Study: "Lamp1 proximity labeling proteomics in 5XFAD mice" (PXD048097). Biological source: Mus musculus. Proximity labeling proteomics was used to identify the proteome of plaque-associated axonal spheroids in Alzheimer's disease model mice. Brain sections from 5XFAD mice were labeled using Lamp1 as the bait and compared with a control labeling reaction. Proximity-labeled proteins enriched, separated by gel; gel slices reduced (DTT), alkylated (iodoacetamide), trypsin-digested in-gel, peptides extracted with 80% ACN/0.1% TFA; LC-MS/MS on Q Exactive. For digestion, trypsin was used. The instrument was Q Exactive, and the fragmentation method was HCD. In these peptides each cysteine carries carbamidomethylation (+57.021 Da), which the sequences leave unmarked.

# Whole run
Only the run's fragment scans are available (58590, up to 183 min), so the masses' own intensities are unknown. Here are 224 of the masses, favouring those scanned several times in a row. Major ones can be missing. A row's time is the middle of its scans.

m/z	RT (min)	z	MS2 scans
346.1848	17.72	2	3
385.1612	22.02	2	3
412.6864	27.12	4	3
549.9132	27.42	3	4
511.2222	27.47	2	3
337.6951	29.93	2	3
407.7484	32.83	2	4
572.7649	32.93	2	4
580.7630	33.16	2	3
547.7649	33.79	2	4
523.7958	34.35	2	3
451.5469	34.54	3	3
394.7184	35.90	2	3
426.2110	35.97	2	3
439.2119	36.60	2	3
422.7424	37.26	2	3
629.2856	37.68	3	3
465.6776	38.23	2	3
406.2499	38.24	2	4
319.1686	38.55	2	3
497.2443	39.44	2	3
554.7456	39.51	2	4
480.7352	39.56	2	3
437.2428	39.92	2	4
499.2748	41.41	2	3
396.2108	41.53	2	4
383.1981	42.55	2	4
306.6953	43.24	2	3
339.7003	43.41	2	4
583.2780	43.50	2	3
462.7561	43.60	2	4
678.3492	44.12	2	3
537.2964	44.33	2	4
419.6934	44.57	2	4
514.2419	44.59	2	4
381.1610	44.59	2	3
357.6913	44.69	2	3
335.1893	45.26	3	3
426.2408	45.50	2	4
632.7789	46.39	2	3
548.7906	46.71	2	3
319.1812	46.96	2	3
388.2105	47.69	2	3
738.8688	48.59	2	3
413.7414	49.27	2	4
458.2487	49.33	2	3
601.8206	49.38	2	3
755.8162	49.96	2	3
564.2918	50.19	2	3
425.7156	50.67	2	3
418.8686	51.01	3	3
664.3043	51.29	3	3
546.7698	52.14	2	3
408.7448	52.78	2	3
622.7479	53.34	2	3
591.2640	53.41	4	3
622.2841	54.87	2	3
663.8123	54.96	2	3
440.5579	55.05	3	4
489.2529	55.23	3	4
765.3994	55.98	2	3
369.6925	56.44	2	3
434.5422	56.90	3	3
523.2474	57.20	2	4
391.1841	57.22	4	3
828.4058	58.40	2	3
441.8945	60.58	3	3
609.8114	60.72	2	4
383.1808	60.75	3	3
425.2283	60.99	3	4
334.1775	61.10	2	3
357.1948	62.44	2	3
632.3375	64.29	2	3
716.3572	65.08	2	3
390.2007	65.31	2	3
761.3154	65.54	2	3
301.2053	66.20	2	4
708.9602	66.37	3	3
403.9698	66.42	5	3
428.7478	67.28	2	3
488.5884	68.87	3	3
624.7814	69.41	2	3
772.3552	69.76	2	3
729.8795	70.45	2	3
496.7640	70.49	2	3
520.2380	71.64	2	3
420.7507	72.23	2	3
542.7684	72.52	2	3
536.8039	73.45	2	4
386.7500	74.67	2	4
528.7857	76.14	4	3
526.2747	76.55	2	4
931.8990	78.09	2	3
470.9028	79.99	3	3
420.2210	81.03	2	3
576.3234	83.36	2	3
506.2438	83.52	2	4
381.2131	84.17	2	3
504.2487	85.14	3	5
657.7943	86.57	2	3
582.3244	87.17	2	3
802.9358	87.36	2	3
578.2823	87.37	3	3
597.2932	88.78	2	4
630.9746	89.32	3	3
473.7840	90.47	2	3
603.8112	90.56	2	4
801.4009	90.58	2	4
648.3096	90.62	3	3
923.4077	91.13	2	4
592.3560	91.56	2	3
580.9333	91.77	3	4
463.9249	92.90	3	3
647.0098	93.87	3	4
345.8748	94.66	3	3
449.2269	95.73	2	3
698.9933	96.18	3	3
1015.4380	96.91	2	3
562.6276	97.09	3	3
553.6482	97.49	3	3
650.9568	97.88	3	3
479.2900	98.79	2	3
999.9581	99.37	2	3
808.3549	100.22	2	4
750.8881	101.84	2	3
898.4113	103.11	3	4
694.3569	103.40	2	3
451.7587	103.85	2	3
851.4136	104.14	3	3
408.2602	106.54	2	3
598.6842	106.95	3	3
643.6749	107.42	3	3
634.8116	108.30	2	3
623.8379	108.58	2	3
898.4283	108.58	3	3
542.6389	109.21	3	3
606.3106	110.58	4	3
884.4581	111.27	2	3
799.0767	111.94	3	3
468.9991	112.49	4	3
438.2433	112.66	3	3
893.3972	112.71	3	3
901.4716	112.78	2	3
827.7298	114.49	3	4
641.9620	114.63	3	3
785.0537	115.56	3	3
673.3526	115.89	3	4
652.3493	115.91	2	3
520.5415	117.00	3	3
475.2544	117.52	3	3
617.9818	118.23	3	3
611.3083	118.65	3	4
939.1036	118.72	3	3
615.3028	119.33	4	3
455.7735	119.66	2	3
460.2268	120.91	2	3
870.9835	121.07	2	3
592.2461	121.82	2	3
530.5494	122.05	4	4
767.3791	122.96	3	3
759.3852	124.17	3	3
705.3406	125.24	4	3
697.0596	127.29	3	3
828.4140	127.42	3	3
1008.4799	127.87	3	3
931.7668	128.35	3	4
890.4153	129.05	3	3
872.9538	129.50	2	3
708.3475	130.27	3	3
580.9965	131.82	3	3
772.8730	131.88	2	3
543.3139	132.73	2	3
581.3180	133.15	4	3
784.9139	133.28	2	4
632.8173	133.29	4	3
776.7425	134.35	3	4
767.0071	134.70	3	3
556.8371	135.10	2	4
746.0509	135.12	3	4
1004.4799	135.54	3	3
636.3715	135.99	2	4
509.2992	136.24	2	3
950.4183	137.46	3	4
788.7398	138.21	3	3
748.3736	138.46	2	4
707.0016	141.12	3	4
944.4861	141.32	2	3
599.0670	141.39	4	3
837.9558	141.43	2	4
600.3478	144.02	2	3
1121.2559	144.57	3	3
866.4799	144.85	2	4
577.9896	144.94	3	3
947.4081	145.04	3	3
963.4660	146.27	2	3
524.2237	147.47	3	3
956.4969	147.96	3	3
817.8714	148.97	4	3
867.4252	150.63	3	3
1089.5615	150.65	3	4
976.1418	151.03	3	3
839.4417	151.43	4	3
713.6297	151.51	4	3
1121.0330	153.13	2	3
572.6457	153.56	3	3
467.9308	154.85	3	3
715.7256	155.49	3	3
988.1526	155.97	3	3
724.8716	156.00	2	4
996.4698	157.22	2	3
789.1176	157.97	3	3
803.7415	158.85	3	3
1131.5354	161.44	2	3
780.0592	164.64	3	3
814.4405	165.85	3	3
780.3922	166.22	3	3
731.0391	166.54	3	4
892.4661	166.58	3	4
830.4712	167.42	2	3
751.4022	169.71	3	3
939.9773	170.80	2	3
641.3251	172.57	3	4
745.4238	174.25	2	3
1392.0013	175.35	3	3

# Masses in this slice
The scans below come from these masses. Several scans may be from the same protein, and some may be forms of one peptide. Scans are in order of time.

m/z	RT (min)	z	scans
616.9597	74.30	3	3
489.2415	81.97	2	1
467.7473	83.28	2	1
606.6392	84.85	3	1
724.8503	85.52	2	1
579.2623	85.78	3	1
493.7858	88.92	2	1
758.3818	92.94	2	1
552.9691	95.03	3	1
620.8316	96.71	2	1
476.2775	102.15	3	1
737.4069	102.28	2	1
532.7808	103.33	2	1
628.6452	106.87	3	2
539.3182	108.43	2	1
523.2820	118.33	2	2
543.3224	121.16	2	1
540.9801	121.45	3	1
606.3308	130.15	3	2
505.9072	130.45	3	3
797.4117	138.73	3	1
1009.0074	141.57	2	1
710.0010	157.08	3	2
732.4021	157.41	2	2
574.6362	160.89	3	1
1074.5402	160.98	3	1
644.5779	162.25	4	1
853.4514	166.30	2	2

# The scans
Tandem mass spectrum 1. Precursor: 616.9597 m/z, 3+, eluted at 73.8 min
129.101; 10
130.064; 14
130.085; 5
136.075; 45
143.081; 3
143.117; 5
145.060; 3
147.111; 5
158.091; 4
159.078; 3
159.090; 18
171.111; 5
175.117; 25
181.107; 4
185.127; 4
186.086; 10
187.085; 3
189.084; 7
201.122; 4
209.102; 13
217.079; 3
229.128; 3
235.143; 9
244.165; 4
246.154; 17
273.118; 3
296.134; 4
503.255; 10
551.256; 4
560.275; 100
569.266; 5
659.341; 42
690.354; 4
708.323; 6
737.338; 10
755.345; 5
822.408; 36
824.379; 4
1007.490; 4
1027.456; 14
Fragment matches:
ion	m/z
y1+ +R	175.117
y2+ +A	246.154
y5+ +GAE	503.255
y6+ +G	560.275
y7+ +V	659.341
y8+ +Y	822.408
y10+ +GQ	1007.490
b2+ +AH	209.102
b3+ +S	296.134
b6+ +ATT	569.266
b7+ +W	755.345
b10+ +SGQ	1027.456
y1-NH3+	158.091
y2-NH3+	229.128
b6-H2O+	551.256
b7-H2O+	737.338
a2+	181.107
int(SG)	145.060
int(GQ)	186.086
int(SGQ)	273.118
Y immonium	136.075
W immonium	159.090
Peptide call: AHSATTWSGQYVGGAEAR
Conf.: 0.99
Source protein: Streptavidin (P22629, Streptomyces avidinii), a common contaminant

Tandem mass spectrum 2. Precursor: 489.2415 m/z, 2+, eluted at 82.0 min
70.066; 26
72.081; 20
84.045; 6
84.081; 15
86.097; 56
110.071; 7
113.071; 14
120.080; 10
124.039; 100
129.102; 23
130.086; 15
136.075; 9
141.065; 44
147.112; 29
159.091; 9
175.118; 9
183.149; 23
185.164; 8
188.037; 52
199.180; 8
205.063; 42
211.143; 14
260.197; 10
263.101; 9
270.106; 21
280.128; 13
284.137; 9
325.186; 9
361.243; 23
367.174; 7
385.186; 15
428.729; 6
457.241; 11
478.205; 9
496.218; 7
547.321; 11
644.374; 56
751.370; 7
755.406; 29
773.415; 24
Fragment matches:
ion	m/z
y1+ +K	147.112
y2+ +L	260.197
y3+ +T	361.243
y4+ +W	547.321
y5+ +P	644.374
y6+ +E	773.415
b2+ +GM(ox)	205.063
y1-H2O+	129.102
y1-NH3+	130.086
y6-H2O+	755.406
b2-CH4SO+	141.065
b3-CH4SO+	270.106
prec-CH4SO++	457.241
int(PW)	284.137
int(PWT-H2O)	367.174
int(PWT)	385.186
P immonium	70.066
E-H2O immonium	84.045
K-NH3 immonium	84.081
L/I immonium	86.097
W immonium	159.091
Peptide call: GM(ox)EPWTLK
Conf.: 0.99
Source protein: Electron transfer flavoprotein-ubiquinone oxidoreductase, mitochondrial (Etfdh, Q921G7)

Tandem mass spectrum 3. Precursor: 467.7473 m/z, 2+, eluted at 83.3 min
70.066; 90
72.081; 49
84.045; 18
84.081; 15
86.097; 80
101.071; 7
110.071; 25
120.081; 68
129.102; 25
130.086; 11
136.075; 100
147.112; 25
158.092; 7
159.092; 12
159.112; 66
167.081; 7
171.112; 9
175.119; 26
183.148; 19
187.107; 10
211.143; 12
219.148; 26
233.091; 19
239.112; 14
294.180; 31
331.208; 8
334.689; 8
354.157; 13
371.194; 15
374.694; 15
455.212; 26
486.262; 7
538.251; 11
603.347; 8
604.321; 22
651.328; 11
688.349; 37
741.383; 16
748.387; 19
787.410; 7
Fragment matches:
ion	m/z
y1+ +K	147.112
y2+ +F	294.180
y4+ +ED	538.251
y5+ +L	651.328
y6+ +P	748.387
y6++	374.694
b2+ +SV	187.107
y1-H2O+	129.102
y1-NH3+	130.086
a2+	159.112
int(PL-CO)	183.148
int(PL)	211.143
int(PLED)	455.212
P immonium	70.066
V immonium	72.081
E-H2O immonium	84.045
K-NH3 immonium	84.081
L/I immonium	86.097
F immonium	120.081
Peptide call: SVPLEDFK
Conf.: 0.98
Source protein: 2-oxoglutarate dehydrogenase-like, mitochondrial (Ogdhl, B2RXT3)

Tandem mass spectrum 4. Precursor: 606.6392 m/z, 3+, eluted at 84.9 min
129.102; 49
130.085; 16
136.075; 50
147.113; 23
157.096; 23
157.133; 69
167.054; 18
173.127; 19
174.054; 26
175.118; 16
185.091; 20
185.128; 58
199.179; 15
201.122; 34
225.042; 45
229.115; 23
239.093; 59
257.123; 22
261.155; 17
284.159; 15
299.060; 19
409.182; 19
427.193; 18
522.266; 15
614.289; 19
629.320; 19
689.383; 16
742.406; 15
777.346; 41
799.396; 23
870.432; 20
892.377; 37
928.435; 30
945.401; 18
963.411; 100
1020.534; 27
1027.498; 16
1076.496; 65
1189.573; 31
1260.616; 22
Fragment matches:
ion	m/z
y1+ +K	147.113
y6+	614.289
y7+ +Y	777.346
y8+ +D	892.377
y9+ +A	963.411
y10+ +I	1076.496
y11+ +L	1189.573
y12+ +A	1260.616
b2+ +IA	185.128
b8+	629.320
b9+ +L	742.406
y1-H2O+	129.102
y1-NH3+	130.085
y9-H2O+	945.401
a2+	157.133
int(GGAA)	257.123
Y immonium	136.075
Peptide call: IASTGGAALIADYGHDGTK
Conf.: 0.99
Source protein: Protein arginine methyltransferase NDUFAF7, mitochondrial (Ndufaf7, Q9CWG8)

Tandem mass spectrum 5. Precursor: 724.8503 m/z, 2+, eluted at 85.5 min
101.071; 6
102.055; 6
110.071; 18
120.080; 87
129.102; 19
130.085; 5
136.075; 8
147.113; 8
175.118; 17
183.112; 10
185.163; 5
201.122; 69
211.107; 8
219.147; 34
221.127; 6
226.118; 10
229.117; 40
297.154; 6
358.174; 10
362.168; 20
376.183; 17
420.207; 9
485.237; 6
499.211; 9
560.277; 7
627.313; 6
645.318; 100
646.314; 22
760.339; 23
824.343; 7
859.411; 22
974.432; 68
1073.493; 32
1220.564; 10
Fragment matches:
ion	m/z
y1+ +K	147.113
y4+ +ASD	420.207
y6+ +PQ	645.318
y7+ +D	760.339
y8+ +V	859.411
y9+ +D	974.432
y10+ +V	1073.493
y11+ +F	1220.564
b2+ +EV	229.117
b3+ +F	376.183
y1-H2O+	129.102
y1-NH3+	130.085
y6-H2O+	627.313
b2-H2O+	211.107
b3-H2O+	358.174
a1+	102.055
a2+	201.122
int(PQ)	226.118
int(PQA)	297.154
int(FVD)	362.168
int(PQASD)	499.211
Q immonium	101.071
F immonium	120.080
Peptide call: EVFVDVDPQASDK
Conf.: 0.99
Source protein: Protein arginine methyltransferase NDUFAF7, mitochondrial (Ndufaf7, Q9CWG8)

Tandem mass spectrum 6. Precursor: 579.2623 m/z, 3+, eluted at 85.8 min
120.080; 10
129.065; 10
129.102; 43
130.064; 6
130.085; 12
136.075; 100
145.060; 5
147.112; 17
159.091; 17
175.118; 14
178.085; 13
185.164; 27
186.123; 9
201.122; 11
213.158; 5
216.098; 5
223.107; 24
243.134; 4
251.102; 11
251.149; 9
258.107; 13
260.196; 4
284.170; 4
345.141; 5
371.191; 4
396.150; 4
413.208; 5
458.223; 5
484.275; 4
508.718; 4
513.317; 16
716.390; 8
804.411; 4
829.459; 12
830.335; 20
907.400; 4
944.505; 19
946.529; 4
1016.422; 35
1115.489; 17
Fragment matches:
ion	m/z
y1+ +K	147.112
y2+ +H	284.170
y3+ +E	413.208
y6+ +CQE	830.335
y7+ +W	1016.422
y7++	508.718
y8+ +V	1115.489
b2+ +YS	251.102
y1-H2O+	129.102
y1-NH3+	130.085
a2+	223.107
int(GA)	129.065
int(SG)	145.060
int(LV-CO)	185.164
int(LV)	213.158
int(SGA)	216.098
int(EL)	243.134
int(QE)	258.107
int(SGAE)	345.141
int(GAEL)	371.191
int(EEH)	396.150
Y immonium	136.075
W immonium	159.091
Peptide call: YSGAELVWCQEEHK
Conf.: 0.99
Source protein: 2-oxoglutarate dehydrogenase-like, mitochondrial (Ogdhl, B2RXT3)

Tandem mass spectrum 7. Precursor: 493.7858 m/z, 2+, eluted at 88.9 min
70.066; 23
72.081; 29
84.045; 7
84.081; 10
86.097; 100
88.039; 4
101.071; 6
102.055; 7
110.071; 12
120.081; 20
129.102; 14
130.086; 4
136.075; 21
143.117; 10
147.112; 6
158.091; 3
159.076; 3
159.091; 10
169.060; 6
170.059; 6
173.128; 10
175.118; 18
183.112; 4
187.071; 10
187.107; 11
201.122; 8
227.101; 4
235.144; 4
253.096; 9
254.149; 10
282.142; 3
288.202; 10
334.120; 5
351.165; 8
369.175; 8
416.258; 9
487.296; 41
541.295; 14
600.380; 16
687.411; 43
Fragment matches:
ion	m/z
y1+ +R	175.118
y2+ +I	288.202
y3+ +Q	416.258
y4+ +A	487.296
y5+ +I	600.380
y6+ +S	687.411
b2+ +EG	187.071
y1-NH3+	158.091
b2-H2O+	169.060
b3-H2O+	282.142
b4-H2O+	369.175
a1+	102.055
a2+	159.076
int(IS-CO)	173.128
int(IS-H2O)	183.112
int(IS)	201.122
E-H2O immonium	84.045
L/I immonium	86.097
Q immonium	101.071
Peptide call: EGISIAQIR
Conf.: 0.99
Source protein: Transcription termination factor 2, mitochondrial (Mterf2, Q8BKY8)

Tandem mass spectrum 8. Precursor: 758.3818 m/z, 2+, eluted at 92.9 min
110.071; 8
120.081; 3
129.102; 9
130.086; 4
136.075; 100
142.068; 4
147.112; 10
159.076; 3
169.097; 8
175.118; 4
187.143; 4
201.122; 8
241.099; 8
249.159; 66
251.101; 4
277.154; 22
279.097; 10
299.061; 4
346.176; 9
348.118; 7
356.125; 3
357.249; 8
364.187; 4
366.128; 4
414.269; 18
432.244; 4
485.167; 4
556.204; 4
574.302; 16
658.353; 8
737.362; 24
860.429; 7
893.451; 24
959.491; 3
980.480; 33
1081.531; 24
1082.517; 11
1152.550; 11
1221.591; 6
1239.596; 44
Fragment matches:
ion	m/z
y1+ +K	147.112
y3+ +PL	357.249
y4+ +G	414.269
y5+ +C	574.302
y6+ +Y	737.362
y8+ +GV	893.451
y9+ +S	980.480
y10+ +T	1081.531
y12+ +SA	1239.596
b2+ +YL	277.154
b3+ +S	364.187
y1-H2O+	129.102
y1-NH3+	130.086
y12-H2O+	1221.591
b3-H2O+	346.176
a2+	249.159
int(SA)	159.076
int(LS)	201.122
Y immonium	136.075
Peptide call: YLSATSGVYCGPLK
Conf.: 0.99
Source protein: ATP-dependent RNA helicase SUPV3L1, mitochondrial (Supv3l1, Q80YD1)

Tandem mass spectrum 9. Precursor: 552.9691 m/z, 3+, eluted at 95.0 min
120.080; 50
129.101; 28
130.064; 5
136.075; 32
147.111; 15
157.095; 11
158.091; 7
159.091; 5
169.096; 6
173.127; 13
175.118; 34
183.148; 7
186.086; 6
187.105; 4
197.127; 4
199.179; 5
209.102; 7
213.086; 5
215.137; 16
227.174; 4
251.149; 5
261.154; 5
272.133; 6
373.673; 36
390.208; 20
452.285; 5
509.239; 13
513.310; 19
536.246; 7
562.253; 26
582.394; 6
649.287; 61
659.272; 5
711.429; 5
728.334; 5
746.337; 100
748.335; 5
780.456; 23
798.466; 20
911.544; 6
Fragment matches:
ion	m/z
y1+ +R	175.118
y3+ +QS	390.208
y5+ +GD	562.253
y6+ +S	649.287
y7+ +P	746.337
y7++	373.673
b5+	582.394
b6+ +E	711.429
b7+ +S	798.466
b8+ +L	911.544
y1-NH3+	158.091
y7-H2O+	728.334
b4-NH3+	452.285
b7-H2O+	780.456
int(LL-CO)	199.179
int(LL)	227.174
Peptide call: KLLNLESLPSGDQSR
Conf.: 0.99
Source protein: ATP-dependent RNA helicase SUPV3L1, mitochondrial (Supv3l1, Q80YD1)

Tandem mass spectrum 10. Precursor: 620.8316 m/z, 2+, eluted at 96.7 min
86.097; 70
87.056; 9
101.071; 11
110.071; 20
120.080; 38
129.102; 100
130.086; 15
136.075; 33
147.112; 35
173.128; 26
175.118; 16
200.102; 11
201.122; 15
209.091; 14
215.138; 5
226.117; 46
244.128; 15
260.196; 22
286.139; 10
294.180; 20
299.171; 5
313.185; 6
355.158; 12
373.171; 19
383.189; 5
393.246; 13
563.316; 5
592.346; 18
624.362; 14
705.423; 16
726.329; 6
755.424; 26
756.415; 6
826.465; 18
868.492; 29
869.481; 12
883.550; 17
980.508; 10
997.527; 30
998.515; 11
Fragment matches:
ion	m/z
y1+ +K	147.112
y2+ +F	294.180
y3+ +V	393.246
y5+ +AQ	592.346
y6+ +L	705.423
y7+ +Y	868.492
y8+ +E	997.527
y9++ +K	563.316
b2+ +DK	244.128
b3+ +E	373.171
y1-H2O+	129.102
y1-NH3+	130.086
y8-NH3+	980.508
b2-H2O+	226.117
b3-H2O+	355.158
int(AQ)	200.102
int(AQV)	299.171
int(LAQ)	313.185
L/I immonium	86.097
Q immonium	101.071
F immonium	120.080
Y immonium	136.075
Peptide call: DKEYLAQVFK
Conf.: 0.99
Source protein: ATP synthase subunit s, mitochondrial (Dmac2l, Q9CRA7)

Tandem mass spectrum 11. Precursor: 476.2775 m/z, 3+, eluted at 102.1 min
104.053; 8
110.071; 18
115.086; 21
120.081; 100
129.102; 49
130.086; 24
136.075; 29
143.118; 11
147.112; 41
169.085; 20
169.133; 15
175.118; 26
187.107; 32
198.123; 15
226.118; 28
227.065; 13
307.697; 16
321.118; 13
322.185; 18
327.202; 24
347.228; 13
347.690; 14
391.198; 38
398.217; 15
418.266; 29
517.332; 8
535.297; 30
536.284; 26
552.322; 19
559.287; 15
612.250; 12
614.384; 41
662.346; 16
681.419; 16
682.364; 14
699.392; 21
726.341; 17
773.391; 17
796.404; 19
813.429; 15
Fragment matches:
ion	m/z
y1+ +K	147.112
y3+ +SL	347.228
y4+ +A	418.266
y5+ +V	517.332
y6+ +P	614.384
y6++	307.697
b5+	552.322
b6+ +F	699.392
b7+ +N	813.429
y1-H2O+	129.102
y1-NH3+	130.086
b5-NH3+	535.297
b6-NH3+	682.364
b7-NH3+	796.404
b7-H2O++	398.217
F immonium	120.081
Peptide call: QGRPLFNPVASLK
Conf.: 0.99
Source protein: Transcription termination factor 2, mitochondrial (Mterf2, Q8BKY8)

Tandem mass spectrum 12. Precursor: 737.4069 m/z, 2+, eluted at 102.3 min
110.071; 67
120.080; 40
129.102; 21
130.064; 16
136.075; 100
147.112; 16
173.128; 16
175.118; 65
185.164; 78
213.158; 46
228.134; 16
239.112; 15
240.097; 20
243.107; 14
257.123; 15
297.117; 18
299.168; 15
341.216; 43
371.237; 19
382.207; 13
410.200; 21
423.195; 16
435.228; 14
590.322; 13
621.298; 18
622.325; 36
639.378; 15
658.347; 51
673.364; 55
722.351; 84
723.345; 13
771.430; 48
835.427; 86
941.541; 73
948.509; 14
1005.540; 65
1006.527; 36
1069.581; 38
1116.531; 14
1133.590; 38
Fragment matches:
ion	m/z
y1+ +R	175.118
y5+	621.298
y6+ +T	722.351
y7+ +L	835.427
y8+ +L	948.509
y9+ +G	1005.540
y10+ +Q	1133.590
b2+ +LV	213.158
b3+ +Q	341.216
b6+ +QGL	639.378
y3-CH4SO+	371.237
y6-CH4SO+	658.347
y7-CH4SO+	771.430
y9-CH4SO+	941.541
y11-H2O++	622.325
a2+	185.164
int(VQ)	228.134
int(QQ)	257.123
int(QGL)	299.168
Peptide call: LVQQGLLTADM(ox)LR
Conf.: 0.99
Source protein: ATP-dependent RNA helicase SUPV3L1, mitochondrial (Supv3l1, Q80YD1)

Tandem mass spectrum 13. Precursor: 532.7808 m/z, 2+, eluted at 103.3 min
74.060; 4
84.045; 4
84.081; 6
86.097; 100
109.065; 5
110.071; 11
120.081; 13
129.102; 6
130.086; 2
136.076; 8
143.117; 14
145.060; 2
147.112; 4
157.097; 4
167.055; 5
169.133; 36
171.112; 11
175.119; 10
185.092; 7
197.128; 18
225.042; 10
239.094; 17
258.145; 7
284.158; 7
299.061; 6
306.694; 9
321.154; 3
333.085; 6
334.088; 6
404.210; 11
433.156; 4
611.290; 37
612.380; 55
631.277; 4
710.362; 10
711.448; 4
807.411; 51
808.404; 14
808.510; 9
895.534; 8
Fragment matches:
ion	m/z
y1+ +R	175.119
y4+ +SWY	611.290
y5+ +V	710.362
y6+ +P	807.411
y6++	404.210
b2+ +SG	145.060
b3+ +I	258.145
y2-NH3+	321.154
int(GI-CO)	143.117
int(PV-CO)	169.133
int(GI)	171.112
int(PV)	197.128
int(PVS)	284.158
L/I immonium	86.097
Y immonium	136.076
Peptide call: SGIPVSWYR
Conf.: 0.99
Source protein: Protein arginine methyltransferase NDUFAF7, mitochondrial (Ndufaf7, Q9CWG8)

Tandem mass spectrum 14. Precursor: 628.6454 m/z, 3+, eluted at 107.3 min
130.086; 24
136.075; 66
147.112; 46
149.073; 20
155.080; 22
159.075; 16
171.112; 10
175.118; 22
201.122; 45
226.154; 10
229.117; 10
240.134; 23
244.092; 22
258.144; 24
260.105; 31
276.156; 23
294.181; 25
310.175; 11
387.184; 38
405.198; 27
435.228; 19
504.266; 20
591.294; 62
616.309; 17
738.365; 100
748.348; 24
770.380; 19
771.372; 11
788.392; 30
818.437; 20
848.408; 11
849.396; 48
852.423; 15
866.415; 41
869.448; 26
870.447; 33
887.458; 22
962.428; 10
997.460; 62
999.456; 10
Fragment matches:
ion	m/z
y1+ +K	147.112
y2+ +E	276.156
y3+ +E	405.198
y4+ +V	504.266
y5+ +S	591.294
y6+ +F	738.365
y7+ +Q	866.415
y8+ +M	997.460
b7+	788.392
b8+ +V	887.458
y1-NH3+	130.086
y2-H2O+	258.144
y3-H2O+	387.184
y7-H2O+	848.408
y7-NH3+	849.396
b2-NH3+	240.134
b5-H2O+	616.309
b7-H2O+	770.380
b7-NH3+	771.372
b8-H2O+	869.448
b8-NH3+	870.447
b8-H2O++	435.228
int(PG)	155.080
int(VE-CO)	201.122
int(VE)	229.117
int(MQ)	260.105
Peptide call: QKFETPGVMQFSVEEK
Conf.: 0.99
Source protein: 2-oxoglutarate dehydrogenase-like, mitochondrial (Ogdhl, B2RXT3)

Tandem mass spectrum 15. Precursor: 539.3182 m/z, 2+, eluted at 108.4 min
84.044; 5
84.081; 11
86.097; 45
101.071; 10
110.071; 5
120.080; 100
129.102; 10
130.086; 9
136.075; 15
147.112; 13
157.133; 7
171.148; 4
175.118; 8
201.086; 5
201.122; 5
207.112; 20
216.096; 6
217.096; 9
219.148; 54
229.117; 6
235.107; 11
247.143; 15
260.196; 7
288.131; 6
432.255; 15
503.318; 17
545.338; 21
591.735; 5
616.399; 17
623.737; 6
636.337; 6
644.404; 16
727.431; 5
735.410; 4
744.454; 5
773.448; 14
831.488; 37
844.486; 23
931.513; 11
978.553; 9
Fragment matches:
ion	m/z
y1+ +K	147.112
y2+ +L	260.196
y5+ +GSV	503.318
y6+ +L	616.399
y7+ +Q	744.454
y8+ +S	831.488
y9+ +F	978.553
b2+ +VF	247.143
b9+	931.513
y1-H2O+	129.102
y1-NH3+	130.086
y7-NH3+	727.431
a2+	219.148
int(SQ)	216.096
Q-NH3 immonium	84.044
K-NH3 immonium	84.081
L/I immonium	86.097
Q immonium	101.071
F immonium	120.080
Peptide call: VFSQLGSVLK
Conf.: 0.99
Source protein: Protein arginine methyltransferase NDUFAF7, mitochondrial (Ndufaf7, Q9CWG8)
Looks chimeric with: FSAEVLGSLR/2 at m/z 539.80, with y1+ 175.118, b2+ 235.107, y4+ 432.255, y5+ 545.338, y6+ 644.404, y7+ 773.448, y8+ 844.486

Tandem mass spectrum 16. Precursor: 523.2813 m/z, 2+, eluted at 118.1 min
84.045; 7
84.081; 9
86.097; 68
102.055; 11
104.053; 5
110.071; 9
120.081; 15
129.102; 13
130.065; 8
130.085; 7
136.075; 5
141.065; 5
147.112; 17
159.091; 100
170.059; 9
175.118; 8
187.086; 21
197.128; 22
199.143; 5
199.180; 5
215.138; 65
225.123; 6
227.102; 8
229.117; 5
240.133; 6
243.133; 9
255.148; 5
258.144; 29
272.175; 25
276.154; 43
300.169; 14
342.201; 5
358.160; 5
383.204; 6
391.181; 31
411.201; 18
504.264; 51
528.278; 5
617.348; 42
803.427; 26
Fragment matches:
ion	m/z
y1+ +K	147.112
y2+ +E	276.154
y3+ +D	391.181
y4+ +I	504.264
y5+ +I	617.348
y6+ +W	803.427
b2+ +EL	243.133
y1-H2O+	129.102
y1-NH3+	130.085
y2-H2O+	258.144
y5-H2O++	300.169
b2-H2O+	225.123
b3-H2O+	411.201
a1+	102.055
a2+	215.138
int(ID)	229.117
int(IID)	342.201
int(IDE)	358.160
int(WIID)	528.278
E-H2O immonium	84.045
K-NH3 immonium	84.081
L/I immonium	86.097
W immonium	159.091
Peptide call: ELWIIDEK
Conf.: 0.99
Source protein: Electron transfer flavoprotein-ubiquinone oxidoreductase, mitochondrial (Etfdh, Q921G7)

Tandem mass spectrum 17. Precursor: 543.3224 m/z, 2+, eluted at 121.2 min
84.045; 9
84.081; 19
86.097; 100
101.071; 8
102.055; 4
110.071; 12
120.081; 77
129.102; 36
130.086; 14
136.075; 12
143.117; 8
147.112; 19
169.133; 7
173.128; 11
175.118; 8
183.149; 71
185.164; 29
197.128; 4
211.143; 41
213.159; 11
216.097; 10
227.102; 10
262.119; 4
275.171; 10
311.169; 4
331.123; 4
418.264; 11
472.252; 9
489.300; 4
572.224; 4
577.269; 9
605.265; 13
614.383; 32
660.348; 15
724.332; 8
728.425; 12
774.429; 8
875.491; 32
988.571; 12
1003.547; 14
Relative to scan 11, the neutral mass is about 341.18 Da lighter. The peaks in common include scan 11's y1+, y4+ and y6+. Moved by the same mass: that scan's b5+ to 211.143 (b2+ here), b7+ to 472.252 (b4+ here).
Fragment matches:
ion	m/z
y1+ +K	147.112
y4+ +ASL	418.264
y6+ +PV	614.383
y7+ +N	728.425
y8+ +F	875.491
y9+ +L	988.571
b2+ +PL	211.143
b4+ +FN	472.252
y1-H2O+	129.102
y1-NH3+	130.086
a2+	183.149
int(PV-CO)	169.133
int(PV)	197.128
int(FN)	262.119
int(NPV)	311.169
K-NH3 immonium	84.081
L/I immonium	86.097
F immonium	120.081
Peptide call: PLFNPVASLK
Conf.: 0.99
Source protein: Transcription termination factor 2, mitochondrial (Mterf2, Q8BKY8)

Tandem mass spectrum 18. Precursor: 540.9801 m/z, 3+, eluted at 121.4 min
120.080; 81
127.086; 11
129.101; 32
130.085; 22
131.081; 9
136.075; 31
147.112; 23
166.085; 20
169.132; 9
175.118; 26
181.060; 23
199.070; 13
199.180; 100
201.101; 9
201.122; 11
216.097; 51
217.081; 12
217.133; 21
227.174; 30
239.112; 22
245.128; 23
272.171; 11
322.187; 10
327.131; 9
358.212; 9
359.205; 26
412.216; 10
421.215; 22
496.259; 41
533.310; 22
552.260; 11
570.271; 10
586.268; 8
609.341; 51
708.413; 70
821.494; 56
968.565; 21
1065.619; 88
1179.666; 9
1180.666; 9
Fragment matches:
ion	m/z
y1+ +R	175.118
y2+ +P	272.171
y3+ +S	359.205
y4+ +H	496.259
y5+ +L	609.341
y6+ +V	708.413
y7+ +I	821.494
y8+ +F	968.565
y9+ +P	1065.619
y9++	533.310
y10+ +N	1179.666
b2+ +LL	227.174
a2+	199.180
int(LS)	201.122
int(SQ)	216.097
int(PF-CO)	217.133
int(PF)	245.128
int(PFI)	358.212
F immonium	120.080
y10+ iso1	1180.666
Peptide call: LLSQNPFIVLHSPR
Conf.: 0.99
Source protein: Transcription termination factor 2, mitochondrial (Mterf2, Q8BKY8)

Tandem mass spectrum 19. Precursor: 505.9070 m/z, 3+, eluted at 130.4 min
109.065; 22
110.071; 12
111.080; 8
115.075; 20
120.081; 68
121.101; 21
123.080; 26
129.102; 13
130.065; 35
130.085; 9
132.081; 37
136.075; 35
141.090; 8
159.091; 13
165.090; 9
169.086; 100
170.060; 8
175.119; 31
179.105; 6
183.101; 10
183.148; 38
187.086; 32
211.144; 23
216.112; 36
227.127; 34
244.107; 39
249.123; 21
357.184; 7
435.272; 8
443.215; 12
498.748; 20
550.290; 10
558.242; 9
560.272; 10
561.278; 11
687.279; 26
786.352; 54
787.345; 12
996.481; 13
Fragment matches:
ion	m/z
y1+ +R	175.119
y3+ +MH	443.215
y4+ +D	558.242
y5+ +E	687.279
y6+ +V	786.352
y8+ +PI	996.481
y8++	498.748
b2+ +GW	244.107
a2+	216.112
H immonium	110.071
F immonium	120.081
W immonium	159.091
Peptide call: GWFEPIVEDMHR
Conf.: 0.99
Source protein: Apolipoprotein E (Apoe, P08226)

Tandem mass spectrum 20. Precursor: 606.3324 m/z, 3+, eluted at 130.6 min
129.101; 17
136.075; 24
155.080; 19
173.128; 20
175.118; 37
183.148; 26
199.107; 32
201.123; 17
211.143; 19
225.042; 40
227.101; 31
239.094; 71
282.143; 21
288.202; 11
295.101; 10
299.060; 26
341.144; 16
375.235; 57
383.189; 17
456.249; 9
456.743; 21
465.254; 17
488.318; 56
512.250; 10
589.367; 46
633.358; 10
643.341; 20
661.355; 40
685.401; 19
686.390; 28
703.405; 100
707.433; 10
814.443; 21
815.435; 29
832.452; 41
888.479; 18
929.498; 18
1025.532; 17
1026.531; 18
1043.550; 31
Fragment matches:
ion	m/z
y1+ +R	175.118
y2+ +L	288.202
y3+ +S	375.235
y4+ +L	488.318
y5+ +T	589.367
y6+ +N	703.405
y7+ +E	832.452
y8+ +P	929.498
y8++	465.254
y10+ +GG	1043.550
b2+ +LP	211.143
b6+	661.355
b9+ +IGG	888.479
y6-H2O+	685.401
y6-NH3+	686.390
y7-H2O+	814.443
y8-H2O++	456.249
y8-NH3++	456.743
y10-H2O+	1025.532
y10-NH3+	1026.531
b6-H2O+	643.341
a2+	183.148
a6+	633.358
int(GP)	155.080
int(LS-CO)	173.128
int(PT)	199.107
int(LS)	201.123
int(PE)	227.101
int(PEN)	341.144
Peptide call: LPTTTFIGGPENTLSLR
Conf.: 0.99
Source protein: 2-oxoglutarate dehydrogenase-like, mitochondrial (Ogdhl, B2RXT3)

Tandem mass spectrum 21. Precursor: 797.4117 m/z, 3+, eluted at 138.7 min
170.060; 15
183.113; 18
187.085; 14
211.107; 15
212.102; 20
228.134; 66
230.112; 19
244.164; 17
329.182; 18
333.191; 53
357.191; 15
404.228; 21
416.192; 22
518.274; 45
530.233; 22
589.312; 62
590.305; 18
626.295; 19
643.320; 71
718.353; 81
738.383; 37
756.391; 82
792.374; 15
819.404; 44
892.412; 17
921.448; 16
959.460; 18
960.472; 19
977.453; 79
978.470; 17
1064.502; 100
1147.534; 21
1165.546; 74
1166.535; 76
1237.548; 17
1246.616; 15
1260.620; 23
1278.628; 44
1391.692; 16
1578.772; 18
Fragment matches:
ion	m/z
y2+ +WK	333.191
y3+ +A	404.228
y4+ +N	518.274
y5+ +A	589.312
y6+ +E	718.353
y7+ +T	819.404
y9+ +GT	977.453
y10+ +S	1064.502
y11+ +T	1165.546
y12+ +L	1278.628
y13+ +L	1391.692
b3+ +EAR	357.191
y9-H2O+	959.460
y11-H2O+	1147.534
y12-H2O+	1260.620
int(TQ-H2O)	212.102
int(IN)	228.134
int(TQ)	230.112
int(INT)	329.182
int(TQW)	416.192
int(NTQW)	530.233
y9-H2O+ iso1	960.472
Peptide call: EARINTQWLLTSGTTEANAWK
Conf.: 0.99
Source protein: Streptavidin (P22629, Streptomyces avidinii), a common contaminant

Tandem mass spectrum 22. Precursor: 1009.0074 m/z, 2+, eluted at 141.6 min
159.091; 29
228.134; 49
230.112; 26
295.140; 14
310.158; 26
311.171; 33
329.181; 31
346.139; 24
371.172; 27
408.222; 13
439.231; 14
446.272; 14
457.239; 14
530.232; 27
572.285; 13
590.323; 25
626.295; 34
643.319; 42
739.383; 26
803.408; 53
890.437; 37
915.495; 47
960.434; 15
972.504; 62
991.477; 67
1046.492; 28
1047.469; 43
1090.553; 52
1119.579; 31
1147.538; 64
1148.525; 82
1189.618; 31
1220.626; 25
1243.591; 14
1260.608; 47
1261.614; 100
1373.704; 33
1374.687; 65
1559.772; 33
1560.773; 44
Fragment matches:
ion	m/z
y5+	572.285
y9+	960.434
y10+ +S	1047.469
y11+ +T	1148.525
y12+ +L	1261.614
y13+ +L	1374.687
y14+ +W	1560.773
b2+ +IN	228.134
b3+ +T	329.181
b4+ +Q	457.239
b5+ +W	643.319
y12-H2O+	1243.591
b3-H2O+	311.171
b4-H2O+	439.231
b5-NH3+	626.295
b6-NH3+	739.383
int(TQ)	230.112
int(NTQW)	530.232
W immonium	159.091
Peptide call: INTQWLLTSGTTEAN(-nh3)AWK
Conf.: 0.70
Source protein: Streptavidin (P22629, Streptomyces avidinii), a common contaminant, if the peptide is right

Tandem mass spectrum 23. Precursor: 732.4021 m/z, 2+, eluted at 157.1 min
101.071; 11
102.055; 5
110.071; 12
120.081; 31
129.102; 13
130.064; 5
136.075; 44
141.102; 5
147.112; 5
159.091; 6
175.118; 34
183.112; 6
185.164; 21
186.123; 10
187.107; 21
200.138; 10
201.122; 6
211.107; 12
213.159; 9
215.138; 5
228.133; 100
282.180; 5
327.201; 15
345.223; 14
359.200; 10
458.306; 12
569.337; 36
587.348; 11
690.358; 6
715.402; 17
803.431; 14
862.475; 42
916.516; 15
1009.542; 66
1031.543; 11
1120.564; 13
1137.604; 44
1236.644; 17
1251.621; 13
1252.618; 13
Fragment matches:
ion	m/z
y1+ +R	175.118
y3+ +GL	345.223
y4+ +L	458.306
y5+ +E	587.348
y6+ +Q	715.402
y7+ +F	862.475
y8+ +F	1009.542
y9+ +Q	1137.604
b2+ +LN	228.133
b3+ +V	327.201
y5-H2O+	569.337
y9-NH3+	1120.564
b2-NH3+	211.107
a2+	200.138
Q immonium	101.071
E immonium	102.055
F immonium	120.081
Peptide call: LNVQFFQELGLR
Conf.: 0.99
Source protein: Transcription termination factor 2, mitochondrial (Mterf2, Q8BKY8)

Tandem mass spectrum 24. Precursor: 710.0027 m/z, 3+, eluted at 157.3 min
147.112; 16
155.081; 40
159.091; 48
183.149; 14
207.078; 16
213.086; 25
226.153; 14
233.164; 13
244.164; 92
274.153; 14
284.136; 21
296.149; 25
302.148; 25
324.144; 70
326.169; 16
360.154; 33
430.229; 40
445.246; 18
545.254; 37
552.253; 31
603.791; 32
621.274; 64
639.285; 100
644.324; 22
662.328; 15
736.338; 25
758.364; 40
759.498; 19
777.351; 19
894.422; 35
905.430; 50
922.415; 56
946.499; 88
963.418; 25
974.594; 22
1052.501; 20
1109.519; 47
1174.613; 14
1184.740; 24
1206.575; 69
Fragment matches:
ion	m/z
y1+ +K	147.112
y2+ +P	244.164
y4+ +GE	430.229
y5+ +D	545.254
y6+ +V	644.324
y7+ +N	758.364
y8+ +F	905.430
y9+ +F	1052.501
y10+ +G	1109.519
y11+ +P	1206.575
y11++	603.791
b2+ +HW	324.144
b4+ +LD	552.253
b5+ +S	639.285
b6+ +P	736.338
b7+ +W	922.415
y2-H2O+	226.153
b5-H2O+	621.274
a2+	296.149
a7+	894.422
int(PG)	155.081
int(PW)	284.136
int(PGF)	302.148
int(PGFFNV)	662.328
W immonium	159.091
Peptide call: HWLDSPWPGFFNVDGEPK
Conf.: 0.99
Source protein: 2-oxoglutarate dehydrogenase-like, mitochondrial (Ogdhl, B2RXT3)

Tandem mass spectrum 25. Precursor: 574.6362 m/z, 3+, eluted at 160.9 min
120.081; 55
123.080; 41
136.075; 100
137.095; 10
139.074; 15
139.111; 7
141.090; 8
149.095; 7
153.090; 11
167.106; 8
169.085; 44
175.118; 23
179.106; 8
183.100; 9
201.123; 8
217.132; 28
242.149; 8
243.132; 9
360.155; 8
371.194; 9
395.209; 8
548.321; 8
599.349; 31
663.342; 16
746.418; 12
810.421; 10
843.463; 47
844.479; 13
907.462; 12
Fragment matches:
ion	m/z
y1+ +R	175.118
y4+ +LIM(ox)	548.321
y5+ +D	663.342
y6+ +F	810.421
y7+ +P	907.462
b2+ +LE	243.132
b3+ +Q	371.194
y5-CH4SO+	599.349
y6-CH4SO+	746.418
int(PFD)	360.155
F immonium	120.081
Peptide call: LEQISPFPFDLIM(ox)R
Conf.: 0.99
Source protein: 2-oxoglutarate dehydrogenase-like, mitochondrial (Ogdhl, B2RXT3)

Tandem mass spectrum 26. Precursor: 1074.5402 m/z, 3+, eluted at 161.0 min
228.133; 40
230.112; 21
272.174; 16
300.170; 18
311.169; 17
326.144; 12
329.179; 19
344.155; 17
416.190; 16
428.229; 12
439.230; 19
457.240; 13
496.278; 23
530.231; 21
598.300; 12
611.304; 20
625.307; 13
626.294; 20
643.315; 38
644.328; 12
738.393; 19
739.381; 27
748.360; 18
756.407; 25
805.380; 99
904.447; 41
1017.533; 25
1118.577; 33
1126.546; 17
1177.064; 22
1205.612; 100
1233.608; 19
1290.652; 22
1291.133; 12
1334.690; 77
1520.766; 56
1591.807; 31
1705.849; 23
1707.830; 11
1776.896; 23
Fragment matches: nothing assigned
Peptide call: none found

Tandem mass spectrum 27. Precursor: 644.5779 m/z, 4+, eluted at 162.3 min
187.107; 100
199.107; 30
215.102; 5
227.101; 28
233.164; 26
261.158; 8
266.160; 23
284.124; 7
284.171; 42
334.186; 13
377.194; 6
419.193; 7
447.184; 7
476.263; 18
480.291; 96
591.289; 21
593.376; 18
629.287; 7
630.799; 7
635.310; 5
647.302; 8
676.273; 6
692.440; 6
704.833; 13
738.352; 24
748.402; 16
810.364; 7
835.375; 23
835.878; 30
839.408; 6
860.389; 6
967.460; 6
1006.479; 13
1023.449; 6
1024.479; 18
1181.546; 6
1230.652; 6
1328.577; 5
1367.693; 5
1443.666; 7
Fragment matches:
ion	m/z
y2+ +HK	284.171
y4+ +PV	480.291
y5+ +L	593.376
y6+ +V	692.440
y10+	1230.652
y11+ +H	1367.693
b2+ +DV	215.102
y2-H2O+	266.160
a2+	187.107
int(PE-CO)	199.107
int(PE)	227.101
int(PEG)	284.124
int(PVH)	334.186
int(PEGY)	447.184
int(PEGYSL)	647.302
Peptide call: DVPEGYSLYLAHEFFDVLPVHK
Conf.: 0.90
Source protein: Protein arginine methyltransferase NDUFAF7, mitochondrial (Ndufaf7, Q9CWG8)
Looks chimeric with: LFSMENWGGATFDVAMR/3 at m/z 644.63, with b2+ 261.158, y3+ 377.194, y4+ 476.263, y5+ 591.289, y7+ 839.408, y9+ 967.460, y10+ 1024.479

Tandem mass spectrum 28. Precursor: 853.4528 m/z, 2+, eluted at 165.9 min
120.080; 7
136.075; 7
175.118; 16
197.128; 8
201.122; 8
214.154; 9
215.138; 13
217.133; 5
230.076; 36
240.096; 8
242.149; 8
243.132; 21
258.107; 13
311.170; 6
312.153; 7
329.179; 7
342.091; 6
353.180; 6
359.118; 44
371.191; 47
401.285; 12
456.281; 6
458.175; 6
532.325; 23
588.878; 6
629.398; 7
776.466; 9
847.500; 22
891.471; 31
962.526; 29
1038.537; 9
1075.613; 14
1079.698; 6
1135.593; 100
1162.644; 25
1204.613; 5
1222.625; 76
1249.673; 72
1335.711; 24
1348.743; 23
Relative to scan 25, this peptide measures about 16.00 Da lighter. The peaks in common include that scan's b2+, b3+ and y1+. Moved by the same mass: that scan's y4+ to 532.325, y7+ to 891.471.
Fragment matches:
ion	m/z
y1+ +R	175.118
y4+ +LIM	532.325
y7+ +PFD	891.471
y8+ +F	1038.537
y9+ +P	1135.593
y10+ +S	1222.625
y11+ +I	1335.711
b2+ +LE	243.132
b3+ +Q	371.191
y10-H2O+	1204.613
b3-H2O+	353.180
a2+	215.138
int(IS)	201.122
int(QI-CO)	214.154
int(EQ-H2O)	240.096
int(QI)	242.149
int(EQ)	258.107
int(QIS-H2O)	311.170
int(QIS)	329.179
F immonium	120.080
Peptide call: LEQISPFPFDLIMR
Conf.: 0.99
Source protein: 2-oxoglutarate dehydrogenase-like, mitochondrial (Ogdhl, B2RXT3)
Looks chimeric with: NDEVSSLDAFLDLIR/2 at m/z 853.93, with b2+ 230.076, b3+ 359.118, y3+ 401.285, y5+ 629.398, y6+ 776.466, y7+ 847.500, y8+ 962.526, y9+ 1075.613, y10+ 1162.644, y11+ 1249.673, y12+ 1348.743

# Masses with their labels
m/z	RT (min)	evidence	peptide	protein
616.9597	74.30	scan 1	AHSATTWSGQYVGGAEAR	Streptavidin (P22629) of Streptomyces avidinii, a contaminant
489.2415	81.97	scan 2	GM(ox)EPWTLK	Etfdh
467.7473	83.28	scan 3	SVPLEDFK	Ogdhl
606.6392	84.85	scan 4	IASTGGAALIADYGHDGTK	Ndufaf7
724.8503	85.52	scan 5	EVFVDVDPQASDK	Ndufaf7
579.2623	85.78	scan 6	YSGAELVWCQEEHK	Ogdhl
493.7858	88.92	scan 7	EGISIAQIR	Mterf2
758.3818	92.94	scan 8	YLSATSGVYCGPLK	Supv3l1
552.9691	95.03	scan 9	KLLNLESLPSGDQSR	Supv3l1
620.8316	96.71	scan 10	DKEYLAQVFK	Dmac2l
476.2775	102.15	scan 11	QGRPLFNPVASLK	Mterf2
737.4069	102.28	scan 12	LVQQGLLTADM(ox)LR	Supv3l1
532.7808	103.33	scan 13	SGIPVSWYR	Ndufaf7
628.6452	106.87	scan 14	QKFETPGVMQFSVEEK	Ogdhl
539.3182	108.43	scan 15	VFSQLGSVLK	Ndufaf7
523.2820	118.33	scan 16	ELWIIDEK	Etfdh
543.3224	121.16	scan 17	PLFNPVASLK	Mterf2
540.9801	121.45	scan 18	LLSQNPFIVLHSPR	Mterf2
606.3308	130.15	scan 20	LPTTTFIGGPENTLSLR	Ogdhl
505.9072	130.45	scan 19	GWFEPIVEDMHR	Apoe
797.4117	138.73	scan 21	EARINTQWLLTSGTTEANAWK	Streptavidin (P22629) of Streptomyces avidinii, a contaminant
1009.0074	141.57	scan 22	INTQWLLTSGTTEAN(-nh3)AWK (uncertain)	Streptavidin (P22629) of Streptomyces avidinii, a contaminant, if the peptide is right
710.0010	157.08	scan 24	HWLDSPWPGFFNVDGEPK	Ogdhl
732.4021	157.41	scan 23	LNVQFFQELGLR	Mterf2
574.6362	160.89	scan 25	LEQISPFPFDLIM(ox)R	Ogdhl
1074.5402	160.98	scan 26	unlabelled	-
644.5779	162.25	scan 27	DVPEGYSLYLAHEFFDVLPVHK	Ndufaf7
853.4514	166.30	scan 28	LEQISPFPFDLIMR	Ogdhl

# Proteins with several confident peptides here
- Scans 1 and 21: 2 peptides of Streptavidin (P22629, Streptomyces avidinii), a common contaminant. These scans cover residues 110-145 of its 183 residues. Scan 22 may belong here too.
- Scans 2 and 16: 2 peptides of Electron transfer flavoprotein-ubiquinone oxidoreductase, mitochondrial (Etfdh, Q921G7). These scans cover residues 276-283 and 479-486 of its 616 residues.
- Scans 3, 6, 14, 20, 24, 25 and 28: 6 peptides of 2-oxoglutarate dehydrogenase-like, mitochondrial (Ogdhl, B2RXT3). These scans cover residues 175-191, 223-238, 570-587, 610-617, 916-929 and 934-947 of its 1010 residues.
- Scans 4, 5, 13, 15 and 27: 5 peptides of Protein arginine methyltransferase NDUFAF7, mitochondrial (Ndufaf7, Q9CWG8). These scans cover residues 132-141, 187-195, 199-220, 230-242 and 284-302 of its 436 residues.
- Scans 7, 11, 17, 18 and 23: 5 peptides of Transcription termination factor 2, mitochondrial (Mterf2, Q8BKY8). These scans cover residues 151-162, 212-225, 309-317 and 370-382 of its 385 residues.
- Scans 8, 9 and 12: 3 peptides of ATP-dependent RNA helicase SUPV3L1, mitochondrial (Supv3l1, Q80YD1). These scans cover residues 221-234, 684-698 and 737-749 of its 779 residues.